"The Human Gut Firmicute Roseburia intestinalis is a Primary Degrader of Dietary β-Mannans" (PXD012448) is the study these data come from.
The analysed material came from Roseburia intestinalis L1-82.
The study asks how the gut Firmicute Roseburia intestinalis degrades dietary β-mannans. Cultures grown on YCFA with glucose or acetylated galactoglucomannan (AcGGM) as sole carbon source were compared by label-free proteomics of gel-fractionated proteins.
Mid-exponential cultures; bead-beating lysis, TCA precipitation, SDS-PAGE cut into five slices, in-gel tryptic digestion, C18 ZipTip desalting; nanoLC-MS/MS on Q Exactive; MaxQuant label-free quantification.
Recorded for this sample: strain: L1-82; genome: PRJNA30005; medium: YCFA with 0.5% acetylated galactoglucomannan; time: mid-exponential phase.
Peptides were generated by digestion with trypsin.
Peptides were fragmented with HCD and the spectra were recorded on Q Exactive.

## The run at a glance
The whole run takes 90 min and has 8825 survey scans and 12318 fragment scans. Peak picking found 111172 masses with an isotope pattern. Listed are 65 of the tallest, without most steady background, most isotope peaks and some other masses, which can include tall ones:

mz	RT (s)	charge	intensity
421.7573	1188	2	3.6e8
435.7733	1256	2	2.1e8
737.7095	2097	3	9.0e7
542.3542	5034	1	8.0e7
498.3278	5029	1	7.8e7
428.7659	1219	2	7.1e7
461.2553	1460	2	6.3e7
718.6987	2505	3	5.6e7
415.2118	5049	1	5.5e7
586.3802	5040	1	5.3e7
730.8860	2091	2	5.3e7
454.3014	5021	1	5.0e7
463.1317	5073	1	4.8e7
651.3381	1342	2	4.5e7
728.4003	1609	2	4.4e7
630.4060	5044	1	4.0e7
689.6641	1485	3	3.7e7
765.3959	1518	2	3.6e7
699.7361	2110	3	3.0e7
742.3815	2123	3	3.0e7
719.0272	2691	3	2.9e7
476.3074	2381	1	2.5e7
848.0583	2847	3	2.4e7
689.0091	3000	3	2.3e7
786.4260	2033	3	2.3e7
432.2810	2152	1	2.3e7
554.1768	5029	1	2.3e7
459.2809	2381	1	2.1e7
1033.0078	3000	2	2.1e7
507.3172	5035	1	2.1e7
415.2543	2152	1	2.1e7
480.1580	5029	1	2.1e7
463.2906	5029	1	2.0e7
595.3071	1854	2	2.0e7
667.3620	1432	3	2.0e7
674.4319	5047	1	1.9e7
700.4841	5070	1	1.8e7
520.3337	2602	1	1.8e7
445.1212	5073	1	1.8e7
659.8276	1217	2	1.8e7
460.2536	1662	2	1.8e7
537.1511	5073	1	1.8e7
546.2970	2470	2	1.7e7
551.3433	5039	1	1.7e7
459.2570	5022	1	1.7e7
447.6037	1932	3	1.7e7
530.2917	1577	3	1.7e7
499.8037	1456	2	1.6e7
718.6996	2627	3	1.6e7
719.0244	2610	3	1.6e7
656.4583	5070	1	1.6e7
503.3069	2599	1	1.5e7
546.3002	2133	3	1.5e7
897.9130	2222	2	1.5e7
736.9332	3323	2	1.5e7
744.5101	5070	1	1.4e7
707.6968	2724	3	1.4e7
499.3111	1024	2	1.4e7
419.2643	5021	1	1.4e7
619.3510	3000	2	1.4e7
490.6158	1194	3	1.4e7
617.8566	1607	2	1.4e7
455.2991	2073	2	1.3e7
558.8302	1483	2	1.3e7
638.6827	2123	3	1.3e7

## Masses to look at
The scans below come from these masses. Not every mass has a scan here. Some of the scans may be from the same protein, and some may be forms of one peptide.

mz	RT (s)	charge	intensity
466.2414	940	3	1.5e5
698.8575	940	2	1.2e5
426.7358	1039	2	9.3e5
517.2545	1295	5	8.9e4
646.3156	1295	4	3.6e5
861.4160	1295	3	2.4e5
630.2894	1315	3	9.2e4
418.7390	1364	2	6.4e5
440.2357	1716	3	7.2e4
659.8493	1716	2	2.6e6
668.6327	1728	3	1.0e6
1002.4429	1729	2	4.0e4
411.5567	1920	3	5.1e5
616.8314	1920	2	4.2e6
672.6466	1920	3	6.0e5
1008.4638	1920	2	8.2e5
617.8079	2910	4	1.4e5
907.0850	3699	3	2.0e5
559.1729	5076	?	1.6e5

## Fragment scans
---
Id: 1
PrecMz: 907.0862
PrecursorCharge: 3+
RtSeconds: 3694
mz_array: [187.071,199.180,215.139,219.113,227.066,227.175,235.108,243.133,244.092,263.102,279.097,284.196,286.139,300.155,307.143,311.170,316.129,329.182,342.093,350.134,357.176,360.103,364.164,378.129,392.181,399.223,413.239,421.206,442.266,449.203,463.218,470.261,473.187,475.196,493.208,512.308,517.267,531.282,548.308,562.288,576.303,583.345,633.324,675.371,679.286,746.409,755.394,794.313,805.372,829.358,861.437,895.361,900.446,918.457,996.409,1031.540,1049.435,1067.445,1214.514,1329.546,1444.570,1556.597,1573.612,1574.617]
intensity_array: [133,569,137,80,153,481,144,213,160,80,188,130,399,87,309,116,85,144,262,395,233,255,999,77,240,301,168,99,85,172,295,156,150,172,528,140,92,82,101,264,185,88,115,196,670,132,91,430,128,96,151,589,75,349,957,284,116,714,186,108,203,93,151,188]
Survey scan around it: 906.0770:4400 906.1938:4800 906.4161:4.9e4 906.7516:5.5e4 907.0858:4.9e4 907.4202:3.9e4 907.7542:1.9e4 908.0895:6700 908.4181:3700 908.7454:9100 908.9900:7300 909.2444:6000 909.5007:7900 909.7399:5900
Fragment ions: {"y2 +C(cam)K": 307.14, "y3 +G": 364.16, "y4 +E": 493.21, "y5 +W": 679.29, "y6 +D": 794.31, "y7 +T": 895.36, "y8 +T": 996.41, "y9 +A": 1067.45, "y10 +F": 1214.51, "y11 +D": 1329.55, "y12 +D": 1444.57, "y13 +E": 1573.61, "b2 +IL": 227.18, "b5 +YDA": 576.30, "b6 +V": 675.37, "b7 +A": 746.41, "b8 +D": 861.44, "b9 +G": 918.46, "b10 +L": 1031.54, "y4-18": 475.20, "y9-18": 1049.44, "y13-17": 1556.60, "b9-18": 900.45, "a2": 199.18, "a5": 548.31, "internal DA": 187.07, "internal IE-28": 215.14, "internal FA": 219.11, "internal DF-28": 235.11, "internal IE": 243.13, "internal ADG": 244.09, "internal DF": 263.10, "internal YD": 279.10, "internal GLI": 284.20, "internal DAV": 286.14, "internal WE": 316.13, "internal EDD-18": 342.09, "internal YDA": 350.13, "internal DAVA": 357.18, "internal EDD": 360.10, "internal DDF": 378.13, "internal LYD": 392.18, "internal DGLI": 399.22, "internal GLIE": 413.24, "internal FATT": 421.21, "internal YDAV": 449.20, "internal LYDA": 463.22, "internal IEDD": 473.19, "y13 M+1": 1574.62}
What it could be:
1) ILYDAVADGLIEDDFATTDWEGC(cam)K isolated at M+2, very high, 99%

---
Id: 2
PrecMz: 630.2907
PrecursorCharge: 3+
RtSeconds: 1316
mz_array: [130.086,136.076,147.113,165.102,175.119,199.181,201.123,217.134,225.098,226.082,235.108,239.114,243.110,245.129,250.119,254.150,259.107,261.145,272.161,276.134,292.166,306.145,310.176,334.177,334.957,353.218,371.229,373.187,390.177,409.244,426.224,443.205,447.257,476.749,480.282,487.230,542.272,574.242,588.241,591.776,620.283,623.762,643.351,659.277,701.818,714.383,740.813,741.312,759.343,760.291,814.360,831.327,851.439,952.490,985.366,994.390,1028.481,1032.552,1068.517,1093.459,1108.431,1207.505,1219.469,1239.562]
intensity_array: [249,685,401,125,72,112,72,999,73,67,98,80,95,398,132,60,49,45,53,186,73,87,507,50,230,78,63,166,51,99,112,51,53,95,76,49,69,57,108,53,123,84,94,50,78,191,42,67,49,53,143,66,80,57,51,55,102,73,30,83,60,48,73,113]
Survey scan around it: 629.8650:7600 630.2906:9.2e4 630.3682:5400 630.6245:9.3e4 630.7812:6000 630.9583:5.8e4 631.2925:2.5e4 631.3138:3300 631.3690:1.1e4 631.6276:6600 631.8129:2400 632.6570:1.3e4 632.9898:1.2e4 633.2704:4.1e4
Fragment ions: {"y1 +K": 147.11, "y2 +Y": 310.18, "y3 +V": 409.24, "y4 +A": 480.28, "y5 +Y": 643.35, "y6 +A": 714.38, "y7 +H": 851.44, "y7^2": 426.22, "y8 +T": 952.49, "y8^2": 476.75, "y10^2 +DD": 591.78, "y11 +G": 1239.56, "y11^2": 620.28, "y12^2 +Y": 701.82, "b2 +PF": 245.13, "b3 +Q": 373.19, "b4 +N": 487.23, "b10^2": 588.24, "b11^2 +A": 623.76, "b13^2 +YA": 740.81, "y1-17": 130.09, "y2-18": 292.17, "y14-17^2": 814.36, "a2": 217.13, "internal AY": 235.11, "internal TH": 239.11, "internal QN": 243.11, "internal FQ": 276.13, "internal AYA": 306.15, "internal YAV": 334.18, "internal FQN": 390.18, "internal HAYA": 443.21, "Imm-Y": 136.08, "b13^2 M+1": 741.31}
What it could be:
1) PFQNYGDDTHAYAVYK, very high, 99%

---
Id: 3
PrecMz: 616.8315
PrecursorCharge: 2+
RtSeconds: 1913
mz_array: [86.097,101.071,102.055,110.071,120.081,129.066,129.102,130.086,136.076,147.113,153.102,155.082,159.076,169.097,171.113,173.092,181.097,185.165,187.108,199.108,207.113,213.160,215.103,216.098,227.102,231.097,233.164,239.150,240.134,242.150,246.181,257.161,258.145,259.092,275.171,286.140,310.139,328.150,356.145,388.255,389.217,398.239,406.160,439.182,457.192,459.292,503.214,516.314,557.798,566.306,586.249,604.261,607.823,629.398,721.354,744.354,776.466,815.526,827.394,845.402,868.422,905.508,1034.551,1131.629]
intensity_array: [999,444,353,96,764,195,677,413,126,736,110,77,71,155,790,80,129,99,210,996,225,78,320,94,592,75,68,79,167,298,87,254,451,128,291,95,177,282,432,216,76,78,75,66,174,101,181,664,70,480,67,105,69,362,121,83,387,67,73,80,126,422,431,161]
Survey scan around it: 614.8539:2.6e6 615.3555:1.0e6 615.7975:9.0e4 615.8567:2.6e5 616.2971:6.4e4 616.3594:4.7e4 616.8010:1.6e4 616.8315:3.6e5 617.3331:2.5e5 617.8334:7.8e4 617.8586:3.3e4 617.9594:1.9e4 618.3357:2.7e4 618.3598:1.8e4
Fragment ions: {"y1 +K": 147.11, "y2 +Q": 275.17, "y3 +L": 388.26, "y4 +A": 459.29, "y5 +G": 516.31, "y6 +I": 629.40, "y7 +F": 776.47, "y8 +E": 905.51, "y9 +E": 1034.55, "y10^2 +P": 566.31, "b2 +TP": 199.11, "b3 +E": 328.15, "b4 +E": 457.19, "b5 +F": 604.26, "b8 +IGA": 845.40, "y1-18": 129.10, "y1-17": 130.09, "y2-18": 257.16, "y2-17": 258.15, "y10-17^2": 557.80, "b2-18": 181.10, "b3-18": 310.14, "b4-18": 439.18, "b5-18": 586.25, "b8-18": 827.39, "a2": 171.11, "parent-18^2": 607.82, "internal GA": 129.07, "internal PE": 227.10, "internal EE-28": 231.10, "internal LQ": 242.15, "internal EE": 259.09, "internal PEE": 356.15, "internal FIGA": 389.22, "internal EEF": 406.16, "internal PEEF": 503.21, "Imm-L/I": 86.10, "Imm-Q": 101.07, "Imm-E": 102.06, "Imm-F": 120.08}
What it could be:
1) TPEEFIGALQK, very high, 99%

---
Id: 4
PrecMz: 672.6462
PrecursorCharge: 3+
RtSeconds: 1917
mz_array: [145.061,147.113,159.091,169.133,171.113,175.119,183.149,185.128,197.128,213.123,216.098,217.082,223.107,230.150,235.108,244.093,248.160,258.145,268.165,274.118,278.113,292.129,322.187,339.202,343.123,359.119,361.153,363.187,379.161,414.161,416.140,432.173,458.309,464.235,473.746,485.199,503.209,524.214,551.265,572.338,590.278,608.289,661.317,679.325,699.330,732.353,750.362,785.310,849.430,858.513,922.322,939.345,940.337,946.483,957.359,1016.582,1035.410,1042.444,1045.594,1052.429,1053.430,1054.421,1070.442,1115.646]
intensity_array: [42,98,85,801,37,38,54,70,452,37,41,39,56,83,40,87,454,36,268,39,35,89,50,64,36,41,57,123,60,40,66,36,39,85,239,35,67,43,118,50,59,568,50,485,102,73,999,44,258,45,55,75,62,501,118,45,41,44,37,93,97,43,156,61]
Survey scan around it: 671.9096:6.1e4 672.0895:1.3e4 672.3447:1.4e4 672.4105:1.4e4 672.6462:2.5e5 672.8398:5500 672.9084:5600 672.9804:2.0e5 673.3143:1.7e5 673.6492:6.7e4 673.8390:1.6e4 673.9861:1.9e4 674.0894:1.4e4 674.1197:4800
Fragment ions: {"y1 +K": 147.11, "y2 +T": 248.16, "y3 +D": 363.19, "y4 +T": 464.24, "y5 +S": 551.27, "y6 +G": 608.29, "y7 +A": 679.33, "y8 +A": 750.36, "y9 +V": 849.43, "y10 +P": 946.48, "y10^2": 473.75, "b2 +SG": 145.06, "b3 +F": 292.13, "b4 +S": 379.16, "b7 +YNE": 785.31, "b9 +DG": 957.36, "b10 +L": 1070.44, "y2-18": 230.15, "y6-18": 590.28, "y7-18": 661.32, "y8-18": 732.35, "b3-18": 274.12, "b4-18": 361.15, "b5-18": 524.21, "b9-18": 939.35, "b9-17": 940.34, "b10-18": 1052.43, "a10": 1042.44, "internal PV-28": 169.13, "internal GL": 171.11, "internal PV": 197.13, "internal AGS": 216.10, "internal TD": 217.08, "internal FS": 235.11, "internal NE": 244.09, "internal GLP": 268.17, "internal YN": 278.11, "internal PVAA": 339.20, "internal NED": 359.12, "internal NEDG": 416.14, "b10-18 M+1": 1053.43}
What it could be:
1) SGFSYNEDGLPVAAGSTDTK, very high, 99%

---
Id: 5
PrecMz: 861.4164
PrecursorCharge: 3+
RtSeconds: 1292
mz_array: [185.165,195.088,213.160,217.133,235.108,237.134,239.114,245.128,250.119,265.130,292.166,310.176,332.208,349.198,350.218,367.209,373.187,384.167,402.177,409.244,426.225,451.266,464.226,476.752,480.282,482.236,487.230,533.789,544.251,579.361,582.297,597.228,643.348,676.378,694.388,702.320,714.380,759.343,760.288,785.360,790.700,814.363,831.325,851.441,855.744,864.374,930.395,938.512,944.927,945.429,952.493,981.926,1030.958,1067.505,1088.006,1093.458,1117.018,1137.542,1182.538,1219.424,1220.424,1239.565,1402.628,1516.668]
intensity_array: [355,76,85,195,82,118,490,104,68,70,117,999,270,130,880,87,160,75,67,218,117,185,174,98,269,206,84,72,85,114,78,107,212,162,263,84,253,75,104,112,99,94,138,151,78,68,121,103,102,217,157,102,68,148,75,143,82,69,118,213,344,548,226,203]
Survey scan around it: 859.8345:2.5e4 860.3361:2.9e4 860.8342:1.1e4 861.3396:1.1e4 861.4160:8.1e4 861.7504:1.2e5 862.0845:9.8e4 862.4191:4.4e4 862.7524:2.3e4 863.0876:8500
Relative to scan 2, this peptide measures about 693.38 Da heavier. The peaks in common include that scan's y4, y5, y6, y7, y7^2, y8, y8^2 and y11. Shifted by that mass: scan 2's b2 to 938.51 (b8 here).
Fragment ions: {"y2 +YK": 310.18, "y3 +V": 409.24, "y4 +A": 480.28, "y5 +Y": 643.35, "y6 +A": 714.38, "y7 +H": 851.44, "y7^2": 426.23, "y8 +T": 952.49, "y8^2": 476.75, "y10 +DD": 1182.54, "y11 +G": 1239.57, "y12 +Y": 1402.63, "y13 +N": 1516.67, "y16^2 +PFQ": 944.93, "y19^2 +TKD": 1117.02, "y20^3 +H": 790.70, "b2 +LV": 213.16, "b3 +H": 350.22, "b4 +T": 451.27, "b5 +K": 579.36, "b6 +D": 694.39, "b8 +PF": 938.51, "b9^2 +Q": 533.79, "y2-18": 292.17, "b3-18": 332.21, "b4-18^2": 217.13, "b6-18": 676.38, "b10-17^2": 582.30, "a2": 185.17, "parent-17^3": 855.74, "internal AY": 235.11, "internal VH": 237.13, "internal HT": 239.11, "internal PF": 245.13, "internal HTK-18": 349.20, "internal HTK": 367.21, "internal PFQ": 373.19, "internal HTKD": 482.24, "internal PFQN": 487.23, "y16^2 M+1": 945.43}
What it could be:
1) LVHTKDPFQNYGDDTHAYAVYK, very high, 99%

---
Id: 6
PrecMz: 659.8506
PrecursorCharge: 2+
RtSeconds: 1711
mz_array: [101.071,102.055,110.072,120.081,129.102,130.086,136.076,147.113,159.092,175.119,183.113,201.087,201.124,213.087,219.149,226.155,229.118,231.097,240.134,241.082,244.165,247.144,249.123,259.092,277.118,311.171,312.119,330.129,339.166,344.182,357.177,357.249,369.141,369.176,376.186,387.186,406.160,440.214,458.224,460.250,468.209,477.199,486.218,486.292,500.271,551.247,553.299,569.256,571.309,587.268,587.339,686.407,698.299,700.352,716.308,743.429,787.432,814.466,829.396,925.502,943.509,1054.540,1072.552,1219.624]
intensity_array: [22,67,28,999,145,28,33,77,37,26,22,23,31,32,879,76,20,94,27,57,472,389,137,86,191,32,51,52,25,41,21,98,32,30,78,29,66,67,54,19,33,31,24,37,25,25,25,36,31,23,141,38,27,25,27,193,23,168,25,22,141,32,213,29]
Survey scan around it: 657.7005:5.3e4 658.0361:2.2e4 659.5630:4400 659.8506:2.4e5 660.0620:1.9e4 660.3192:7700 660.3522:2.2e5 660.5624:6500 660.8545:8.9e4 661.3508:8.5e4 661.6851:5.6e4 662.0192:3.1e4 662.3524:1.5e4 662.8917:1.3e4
Fragment ions: {"y1 +K": 147.11, "y2 +P": 244.17, "y3 +L": 357.25, "y4 +E": 486.29, "y5 +T": 587.34, "y6 +V": 686.41, "y7 +G": 743.43, "y8 +A": 814.47, "y9 +E": 943.51, "y10 +E": 1072.55, "y11 +F": 1219.62, "b2 +VF": 247.14, "b3 +E": 376.19, "y1-18": 129.10, "y1-17": 130.09, "y2-18": 226.16, "y9-18": 925.50, "y10-18": 1054.54, "a2": 219.15, "internal VT-18": 183.11, "internal EA": 201.09, "internal VT": 201.12, "internal TE-18": 213.09, "internal TE": 231.10, "internal EE-18": 241.08, "internal FE-28": 249.12, "internal EE": 259.09, "internal FE": 277.12, "internal EEA-18": 312.12, "internal EEA": 330.13, "internal TEL": 344.18, "internal EAGV": 357.18, "internal GVTE": 387.19, "internal FEE": 406.16, "internal FEEA": 477.20, "Imm-E": 102.06, "Imm-F": 120.08}
What it could be:
1) VFEEAGVTELPK, very high, 99%

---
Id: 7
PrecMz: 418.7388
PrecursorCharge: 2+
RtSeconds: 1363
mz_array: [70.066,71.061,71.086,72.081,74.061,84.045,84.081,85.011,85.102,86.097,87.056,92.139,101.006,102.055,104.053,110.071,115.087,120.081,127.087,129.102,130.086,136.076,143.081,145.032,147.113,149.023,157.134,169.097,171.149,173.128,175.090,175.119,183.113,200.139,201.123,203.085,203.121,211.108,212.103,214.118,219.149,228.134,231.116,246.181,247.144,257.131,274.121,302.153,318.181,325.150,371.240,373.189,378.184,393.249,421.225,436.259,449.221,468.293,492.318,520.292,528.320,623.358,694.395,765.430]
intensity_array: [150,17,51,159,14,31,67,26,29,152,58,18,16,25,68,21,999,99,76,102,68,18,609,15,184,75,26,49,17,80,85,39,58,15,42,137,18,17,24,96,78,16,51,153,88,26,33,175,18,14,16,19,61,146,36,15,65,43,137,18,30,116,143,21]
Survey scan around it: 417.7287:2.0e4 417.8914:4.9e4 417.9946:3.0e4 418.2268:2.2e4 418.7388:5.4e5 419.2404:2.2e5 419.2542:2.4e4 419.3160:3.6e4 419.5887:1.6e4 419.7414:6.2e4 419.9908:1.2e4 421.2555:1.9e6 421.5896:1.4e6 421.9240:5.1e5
Fragment ions: {"y1 +K": 147.11, "y2 +V": 246.18, "y3 +F": 393.25, "y4 +V": 492.32, "y5 +M": 623.36, "y6 +A": 694.40, "y7 +A": 765.43, "b2 +AA": 143.08, "b3 +A": 214.12, "y1-18": 129.10, "y1-17": 130.09, "a2": 115.09, "internal AM-28": 175.09, "internal AM": 203.09, "internal MV-28": 203.12, "internal VF-28": 219.15, "internal MV": 231.12, "internal VF": 247.14, "internal AAM": 274.12, "internal AMV": 302.15, "internal AAMV": 373.19, "internal MVF": 378.18, "internal AMVF": 449.22, "Imm-V": 72.08, "Imm-K-17": 84.08, "Imm-M": 104.05, "Imm-F": 120.08}
What it could be:
1) AAAMVFVK, very high, 99%

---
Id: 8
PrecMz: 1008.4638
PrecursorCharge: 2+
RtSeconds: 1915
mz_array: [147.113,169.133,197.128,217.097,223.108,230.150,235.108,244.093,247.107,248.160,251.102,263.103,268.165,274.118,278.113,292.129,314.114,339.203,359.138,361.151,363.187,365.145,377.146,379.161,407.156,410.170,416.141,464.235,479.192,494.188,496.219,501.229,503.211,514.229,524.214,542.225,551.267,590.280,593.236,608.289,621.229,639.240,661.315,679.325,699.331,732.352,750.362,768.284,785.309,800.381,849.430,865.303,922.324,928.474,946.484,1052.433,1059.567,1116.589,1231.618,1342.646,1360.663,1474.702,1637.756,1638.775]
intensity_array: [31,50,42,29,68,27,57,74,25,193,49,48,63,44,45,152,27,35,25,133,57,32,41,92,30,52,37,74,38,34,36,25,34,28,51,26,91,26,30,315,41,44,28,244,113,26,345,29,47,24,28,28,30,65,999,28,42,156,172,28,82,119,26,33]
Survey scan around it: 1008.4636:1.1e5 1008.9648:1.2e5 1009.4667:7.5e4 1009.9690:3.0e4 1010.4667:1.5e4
Same neutral mass as scan 4, in a different charge state and at about the same time. Recurring here: that scan's y3, y4, y5, y6, y7, y8, y9 and y10.
Fragment ions: {"y1 +K": 147.11, "y2 +T": 248.16, "y3 +D": 363.19, "y4 +T": 464.24, "y5 +S": 551.27, "y6 +G": 608.29, "y7 +A": 679.33, "y8 +A": 750.36, "y9 +V": 849.43, "y10 +P": 946.48, "y11 +L": 1059.57, "y12 +G": 1116.59, "y13 +D": 1231.62, "y14 +E": 1360.66, "y15 +N": 1474.70, "y16 +Y": 1637.76, "b3 +SGF": 292.13, "b4 +S": 379.16, "b5 +Y": 542.23, "b7 +NE": 785.31, "y2-18": 230.15, "y6-18": 590.28, "y7-18": 661.32, "y8-18": 732.35, "y10-18": 928.47, "y14-18": 1342.65, "b3-18": 274.12, "b4-18": 361.15, "b5-18": 524.21, "b6-17": 639.24, "b7-17": 768.28, "b10-18": 1052.43, "a5": 514.23, "internal PV-28": 169.13, "internal PV": 197.13, "internal FS-18": 217.10, "internal SY-28": 223.11, "internal FS": 235.11, "internal NE": 244.09, "internal SY": 251.10, "internal GLP": 268.17, "internal YN": 278.11, "internal PVAA": 339.20, "internal SYN": 365.15, "internal YNE": 407.16, "internal NEDG": 416.14, "internal SYNE": 494.19}
What it could be:
1) SGFSYNEDGLPVAAGSTDTK, very high, 99%

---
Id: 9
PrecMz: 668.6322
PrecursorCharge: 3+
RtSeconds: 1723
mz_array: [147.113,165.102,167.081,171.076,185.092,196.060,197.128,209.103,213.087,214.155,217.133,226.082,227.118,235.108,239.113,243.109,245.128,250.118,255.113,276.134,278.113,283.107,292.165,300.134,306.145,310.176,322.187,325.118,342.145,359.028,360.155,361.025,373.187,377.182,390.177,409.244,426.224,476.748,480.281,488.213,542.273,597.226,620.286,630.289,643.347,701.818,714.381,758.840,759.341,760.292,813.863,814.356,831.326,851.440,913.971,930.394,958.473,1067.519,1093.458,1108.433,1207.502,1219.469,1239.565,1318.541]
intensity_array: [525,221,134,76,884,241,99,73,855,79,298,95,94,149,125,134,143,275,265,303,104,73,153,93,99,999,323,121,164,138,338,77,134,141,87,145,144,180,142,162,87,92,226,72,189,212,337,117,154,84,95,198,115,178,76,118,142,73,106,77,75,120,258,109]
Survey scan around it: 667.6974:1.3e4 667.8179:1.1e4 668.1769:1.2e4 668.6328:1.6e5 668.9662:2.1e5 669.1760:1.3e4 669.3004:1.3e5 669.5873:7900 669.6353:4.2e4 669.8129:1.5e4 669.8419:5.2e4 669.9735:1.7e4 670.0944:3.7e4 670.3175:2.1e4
Compared with scan 2, the neutral mass is about 115.02 Da heavier. The peaks in common include that scan's y5, y6, y7, y7^2, y8^2, y11, y11^2 and y12^2. Moved by the same mass: that scan's b2 to 360.16 (b3 here), b3 to 488.21 (b4 here), y8 to 1067.52 (y9 here).
Fragment ions: {"y1 +K": 147.11, "y2 +Y": 310.18, "y3 +V": 409.24, "y4 +A": 480.28, "y5 +Y": 643.35, "y6 +A": 714.38, "y7 +H": 851.44, "y7^2": 426.22, "y8^2 +T": 476.75, "y9 +D": 1067.52, "y11 +GD": 1239.57, "y11^2": 620.29, "y12^2 +Y": 701.82, "y13^2 +N": 758.84, "y16^3 +PFQ": 630.29, "b2 +DP": 213.09, "b3 +F": 360.16, "b4 +Q": 488.21, "y2-18": 292.17, "y14-18^2": 813.86, "y14-17^2": 814.36, "b3-18": 342.15, "a2": 185.09, "internal HA": 209.10, "internal PF-28": 217.13, "internal AY": 235.11, "internal TH": 239.11, "internal QN": 243.11, "internal PF": 245.13, "internal NY-28": 250.12, "internal FQ": 276.13, "internal NY": 278.11, "internal AYA": 306.15, "internal PFQ": 373.19, "internal FQN": 390.18, "y13^2 M+1": 759.34}
What it could be:
1) DPFQNYGDDTHAYAVYK, very high, 99%

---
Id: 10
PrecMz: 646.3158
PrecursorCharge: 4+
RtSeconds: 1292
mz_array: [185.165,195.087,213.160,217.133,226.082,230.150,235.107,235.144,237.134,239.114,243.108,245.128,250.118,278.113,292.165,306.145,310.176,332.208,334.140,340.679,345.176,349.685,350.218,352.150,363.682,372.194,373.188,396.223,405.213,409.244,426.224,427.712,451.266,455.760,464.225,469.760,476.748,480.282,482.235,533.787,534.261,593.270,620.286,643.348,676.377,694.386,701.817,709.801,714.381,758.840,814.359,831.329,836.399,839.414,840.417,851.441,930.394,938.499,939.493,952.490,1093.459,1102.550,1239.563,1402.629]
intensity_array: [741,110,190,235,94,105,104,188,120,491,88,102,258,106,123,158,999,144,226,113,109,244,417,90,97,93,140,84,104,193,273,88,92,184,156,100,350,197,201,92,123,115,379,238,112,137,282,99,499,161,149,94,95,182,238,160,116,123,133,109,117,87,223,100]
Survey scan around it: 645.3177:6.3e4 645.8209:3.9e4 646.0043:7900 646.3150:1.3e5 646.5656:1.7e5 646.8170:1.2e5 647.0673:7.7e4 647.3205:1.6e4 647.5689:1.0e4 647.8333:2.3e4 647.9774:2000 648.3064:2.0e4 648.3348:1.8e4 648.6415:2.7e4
Same neutral mass as scan 5, at another charge and at about the same time. Recurring here: that scan's y5, y6, y7, y7^2, y8, y8^2, y11 and y12.
Fragment ions: {"y2 +YK": 310.18, "y3 +V": 409.24, "y4 +A": 480.28, "y5 +Y": 643.35, "y6 +A": 714.38, "y7 +H": 851.44, "y7^2": 426.22, "y8 +T": 952.49, "y8^2": 476.75, "y9^2 +D": 534.26, "y11 +GD": 1239.56, "y11^2": 620.29, "y12 +Y": 1402.63, "y12^2": 701.82, "y13^2 +N": 758.84, "y20^4": 593.27, "b2 +LV": 213.16, "b3 +H": 350.22, "b4 +T": 451.27, "b6 +KD": 694.39, "b7^2 +P": 396.22, "b8^2 +F": 469.76, "b9^2 +Q": 533.79, "y2-18": 292.17, "y14-17^2": 814.36, "b3-18": 332.21, "b4-18^2": 217.13, "b6-18": 676.38, "a2": 185.17, "internal TK": 230.15, "internal AY": 235.11, "internal VH": 237.13, "internal HT": 239.11, "internal QN": 243.11, "internal PF": 245.13, "internal NY-28": 250.12, "internal NY": 278.11, "internal AYA": 306.15, "internal TKD": 345.18, "internal PFQ": 373.19, "internal AYAV": 405.21, "internal HTKD": 482.24}
What it could be:
1) LVHTKDPFQNYGDDTHAYAVYK, very high, 99%

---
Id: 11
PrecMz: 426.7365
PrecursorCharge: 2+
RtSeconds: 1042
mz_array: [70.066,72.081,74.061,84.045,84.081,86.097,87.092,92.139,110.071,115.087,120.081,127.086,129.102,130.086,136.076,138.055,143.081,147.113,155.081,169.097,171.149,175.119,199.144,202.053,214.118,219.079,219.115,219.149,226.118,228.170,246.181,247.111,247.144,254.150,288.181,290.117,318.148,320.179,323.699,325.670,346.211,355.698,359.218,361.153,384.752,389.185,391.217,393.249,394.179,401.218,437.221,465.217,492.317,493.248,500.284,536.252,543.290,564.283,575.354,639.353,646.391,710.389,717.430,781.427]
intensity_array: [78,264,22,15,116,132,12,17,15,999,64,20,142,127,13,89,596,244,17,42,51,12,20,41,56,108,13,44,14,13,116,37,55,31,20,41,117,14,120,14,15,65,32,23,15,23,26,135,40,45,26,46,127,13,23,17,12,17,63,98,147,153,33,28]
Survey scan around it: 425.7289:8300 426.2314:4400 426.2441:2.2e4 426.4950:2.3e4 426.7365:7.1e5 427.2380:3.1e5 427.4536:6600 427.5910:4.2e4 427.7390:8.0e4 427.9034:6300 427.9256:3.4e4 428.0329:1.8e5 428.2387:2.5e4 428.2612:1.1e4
Against scan 7, the neutral mass is about 16.00 Da heavier. Recurring here: scan 7's b2, b3, y1, y2, y3 and y4. Moved by the same mass: scan 7's y5 to 639.35, y6 to 710.39, y7 to 781.43.
Fragment ions: {"y1 +K": 147.11, "y2 +V": 246.18, "y3 +F": 393.25, "y4 +V": 492.32, "y5 +M(ox)": 639.35, "y5^2": 320.18, "y6 +A": 710.39, "y6^2": 355.70, "y7 +A": 781.43, "y7^2": 391.22, "b2 +AA": 143.08, "b3 +A": 214.12, "b4 +M(ox)": 361.15, "y1-18": 129.10, "y1-17": 130.09, "y2-18": 228.17, "y5-64": 575.35, "y5-64^2": 288.18, "y6-64": 646.39, "y6-64^2": 323.70, "y7-64": 717.43, "y7-64^2": 359.22, "b6-64": 543.29, "a2": 115.09, "internal AM(ox)": 219.08, "internal M(ox)V-28": 219.12, "internal VF-28": 219.15, "internal M(ox)V": 247.11, "internal VF": 247.14, "internal AAM(ox)": 290.12, "internal AM(ox)V": 318.15, "internal VFV": 346.21, "internal AAM(ox)V": 389.19, "internal M(ox)VF": 394.18, "internal AM(ox)VF": 465.22, "internal M(ox)VFV": 493.25, "Imm-V": 72.08, "Imm-K-17": 84.08, "Imm-F": 120.08}
What it could be:
1) AAAM(ox)VFVK, very high, 99%

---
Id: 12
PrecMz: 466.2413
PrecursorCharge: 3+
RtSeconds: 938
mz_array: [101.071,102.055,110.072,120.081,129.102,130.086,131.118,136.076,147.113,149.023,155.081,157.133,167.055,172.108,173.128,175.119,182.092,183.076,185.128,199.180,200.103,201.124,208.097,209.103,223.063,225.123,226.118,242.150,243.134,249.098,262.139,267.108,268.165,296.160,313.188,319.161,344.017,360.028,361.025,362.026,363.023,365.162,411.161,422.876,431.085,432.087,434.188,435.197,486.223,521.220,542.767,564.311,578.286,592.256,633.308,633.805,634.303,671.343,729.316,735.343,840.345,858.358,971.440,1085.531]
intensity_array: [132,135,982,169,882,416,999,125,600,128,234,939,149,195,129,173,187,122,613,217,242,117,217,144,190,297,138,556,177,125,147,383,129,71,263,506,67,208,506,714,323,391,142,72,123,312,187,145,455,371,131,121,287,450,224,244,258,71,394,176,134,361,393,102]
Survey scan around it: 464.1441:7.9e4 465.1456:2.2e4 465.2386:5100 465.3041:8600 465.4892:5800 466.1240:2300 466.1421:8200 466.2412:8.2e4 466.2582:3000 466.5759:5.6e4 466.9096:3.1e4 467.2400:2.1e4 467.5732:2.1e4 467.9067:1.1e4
Fragment ions: {"y1 +K": 147.11, "y2 +D": 262.14, "y3 +G": 319.16, "y4 +N(deam)": 434.19, "y5 +S": 521.22, "y6 +A": 592.26, "y7 +H": 729.32, "y7^2": 365.16, "y8 +E": 858.36, "y9 +I": 971.44, "y9^2": 486.22, "y10^2 +I": 542.77, "y11^2 +A": 578.29, "b2 +IQ": 242.15, "b3 +A": 313.19, "y1-18": 129.10, "y1-17": 130.09, "y8-18": 840.35, "y12-18^2": 633.31, "y12-17^2": 633.81, "b2-17": 225.12, "b3-17": 296.16, "internal AI-28": 157.13, "internal QA-28": 172.11, "internal AI": 185.13, "internal QA": 200.10, "internal HA": 209.10, "internal IE": 243.13, "internal EH-18": 249.10, "internal EH": 267.11, "internal HASN(deam)": 411.16, "Imm-Q": 101.07, "Imm-E": 102.06, "Imm-H": 110.07, "y12-17^2 M+1": 634.30}
What it could be:
1) IQAIIEHASN(deam)GDK, very high, 99%

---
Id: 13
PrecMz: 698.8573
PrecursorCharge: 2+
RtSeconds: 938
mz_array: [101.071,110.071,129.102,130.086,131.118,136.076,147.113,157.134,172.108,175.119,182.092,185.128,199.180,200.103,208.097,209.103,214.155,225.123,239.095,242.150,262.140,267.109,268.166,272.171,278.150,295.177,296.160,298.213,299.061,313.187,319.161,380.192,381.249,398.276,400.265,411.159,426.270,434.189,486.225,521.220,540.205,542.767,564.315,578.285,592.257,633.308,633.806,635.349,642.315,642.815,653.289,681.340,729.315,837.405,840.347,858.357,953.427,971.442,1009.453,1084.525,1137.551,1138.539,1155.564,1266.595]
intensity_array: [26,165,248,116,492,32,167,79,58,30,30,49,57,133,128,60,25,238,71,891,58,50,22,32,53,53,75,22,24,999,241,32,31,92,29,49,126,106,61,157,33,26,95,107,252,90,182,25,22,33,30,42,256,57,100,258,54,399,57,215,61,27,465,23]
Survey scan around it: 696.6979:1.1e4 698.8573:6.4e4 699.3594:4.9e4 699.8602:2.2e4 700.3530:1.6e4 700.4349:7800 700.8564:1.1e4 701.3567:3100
The same neutral mass as scan 12, at another charge and at about the same time. The peaks in common include scan 12's y5, y6, y7, y8, y9, y9^2, y10^2 and y11^2.
Fragment ions: {"y1 +K": 147.11, "y2 +D": 262.14, "y3 +G": 319.16, "y4 +N(deam)": 434.19, "y5 +S": 521.22, "y6 +A": 592.26, "y7 +H": 729.32, "y8 +E": 858.36, "y9 +I": 971.44, "y9^2": 486.23, "y10 +I": 1084.53, "y10^2": 542.77, "y11 +A": 1155.56, "y11^2": 578.29, "y12^2 +Q": 642.32, "b2 +IQ": 242.15, "b3 +A": 313.19, "b4 +I": 426.27, "y1-18": 129.10, "y1-17": 130.09, "y8-18": 840.35, "y9-18": 953.43, "y11-18": 1137.55, "y11-17": 1138.54, "y12-17": 1266.60, "y12-18^2": 633.31, "y12-17^2": 633.81, "b2-17": 225.12, "b3-18": 295.18, "b3-17": 296.16, "a2": 214.16, "a4": 398.28, "internal AI-28": 157.13, "internal QA-28": 172.11, "internal AI": 185.13, "internal QA": 200.10, "internal HA": 209.10, "internal EH": 267.11, "internal AII": 298.21, "internal IEH": 380.19, "internal HASN(deam)": 411.16, "Imm-Q": 101.07, "Imm-H": 110.07, "y12^2 M+1": 642.82}
What it could be:
1) IQAIIEHASN(deam)GDK, very high, 99%

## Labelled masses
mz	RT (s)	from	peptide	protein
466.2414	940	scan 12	IQAIIEHASN(deam)GDK	msmE
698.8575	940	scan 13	IQAIIEHASN(deam)GDK	msmE
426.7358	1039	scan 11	AAAM(ox)VFVK	msmE
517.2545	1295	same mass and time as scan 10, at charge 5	LVHTKDPFQNYGDDTHAYAVYK	msmE
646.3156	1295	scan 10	LVHTKDPFQNYGDDTHAYAVYK	msmE
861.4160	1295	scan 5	LVHTKDPFQNYGDDTHAYAVYK	msmE
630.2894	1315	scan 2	PFQNYGDDTHAYAVYK	msmE
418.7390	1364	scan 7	AAAMVFVK	msmE
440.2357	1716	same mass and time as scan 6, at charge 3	VFEEAGVTELPK	msmE
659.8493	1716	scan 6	VFEEAGVTELPK	msmE
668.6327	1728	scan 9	DPFQNYGDDTHAYAVYK	msmE
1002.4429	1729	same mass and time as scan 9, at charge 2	DPFQNYGDDTHAYAVYK	msmE
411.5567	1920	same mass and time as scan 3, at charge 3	TPEEFIGALQK	msmE
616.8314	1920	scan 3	TPEEFIGALQK	msmE
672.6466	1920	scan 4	SGFSYNEDGLPVAAGSTDTK	msmE
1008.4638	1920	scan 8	SGFSYNEDGLPVAAGSTDTK	msmE
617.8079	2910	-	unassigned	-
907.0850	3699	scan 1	ILYDAVADGLIEDDFATTDWEGC(cam)K isolated at M+2	msmE
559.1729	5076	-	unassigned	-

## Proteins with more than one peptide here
- Scans 1, 2, 3, 4, 5, 6, 7, 8, 9, 10, 11, 12 and 13: 9 peptides of ABC transporter, solute-binding protein (msmE, C7G6G6). These scans cover residues 203-225, 267-312, 378-385, 391-410 and 451-463 of its 489 residues.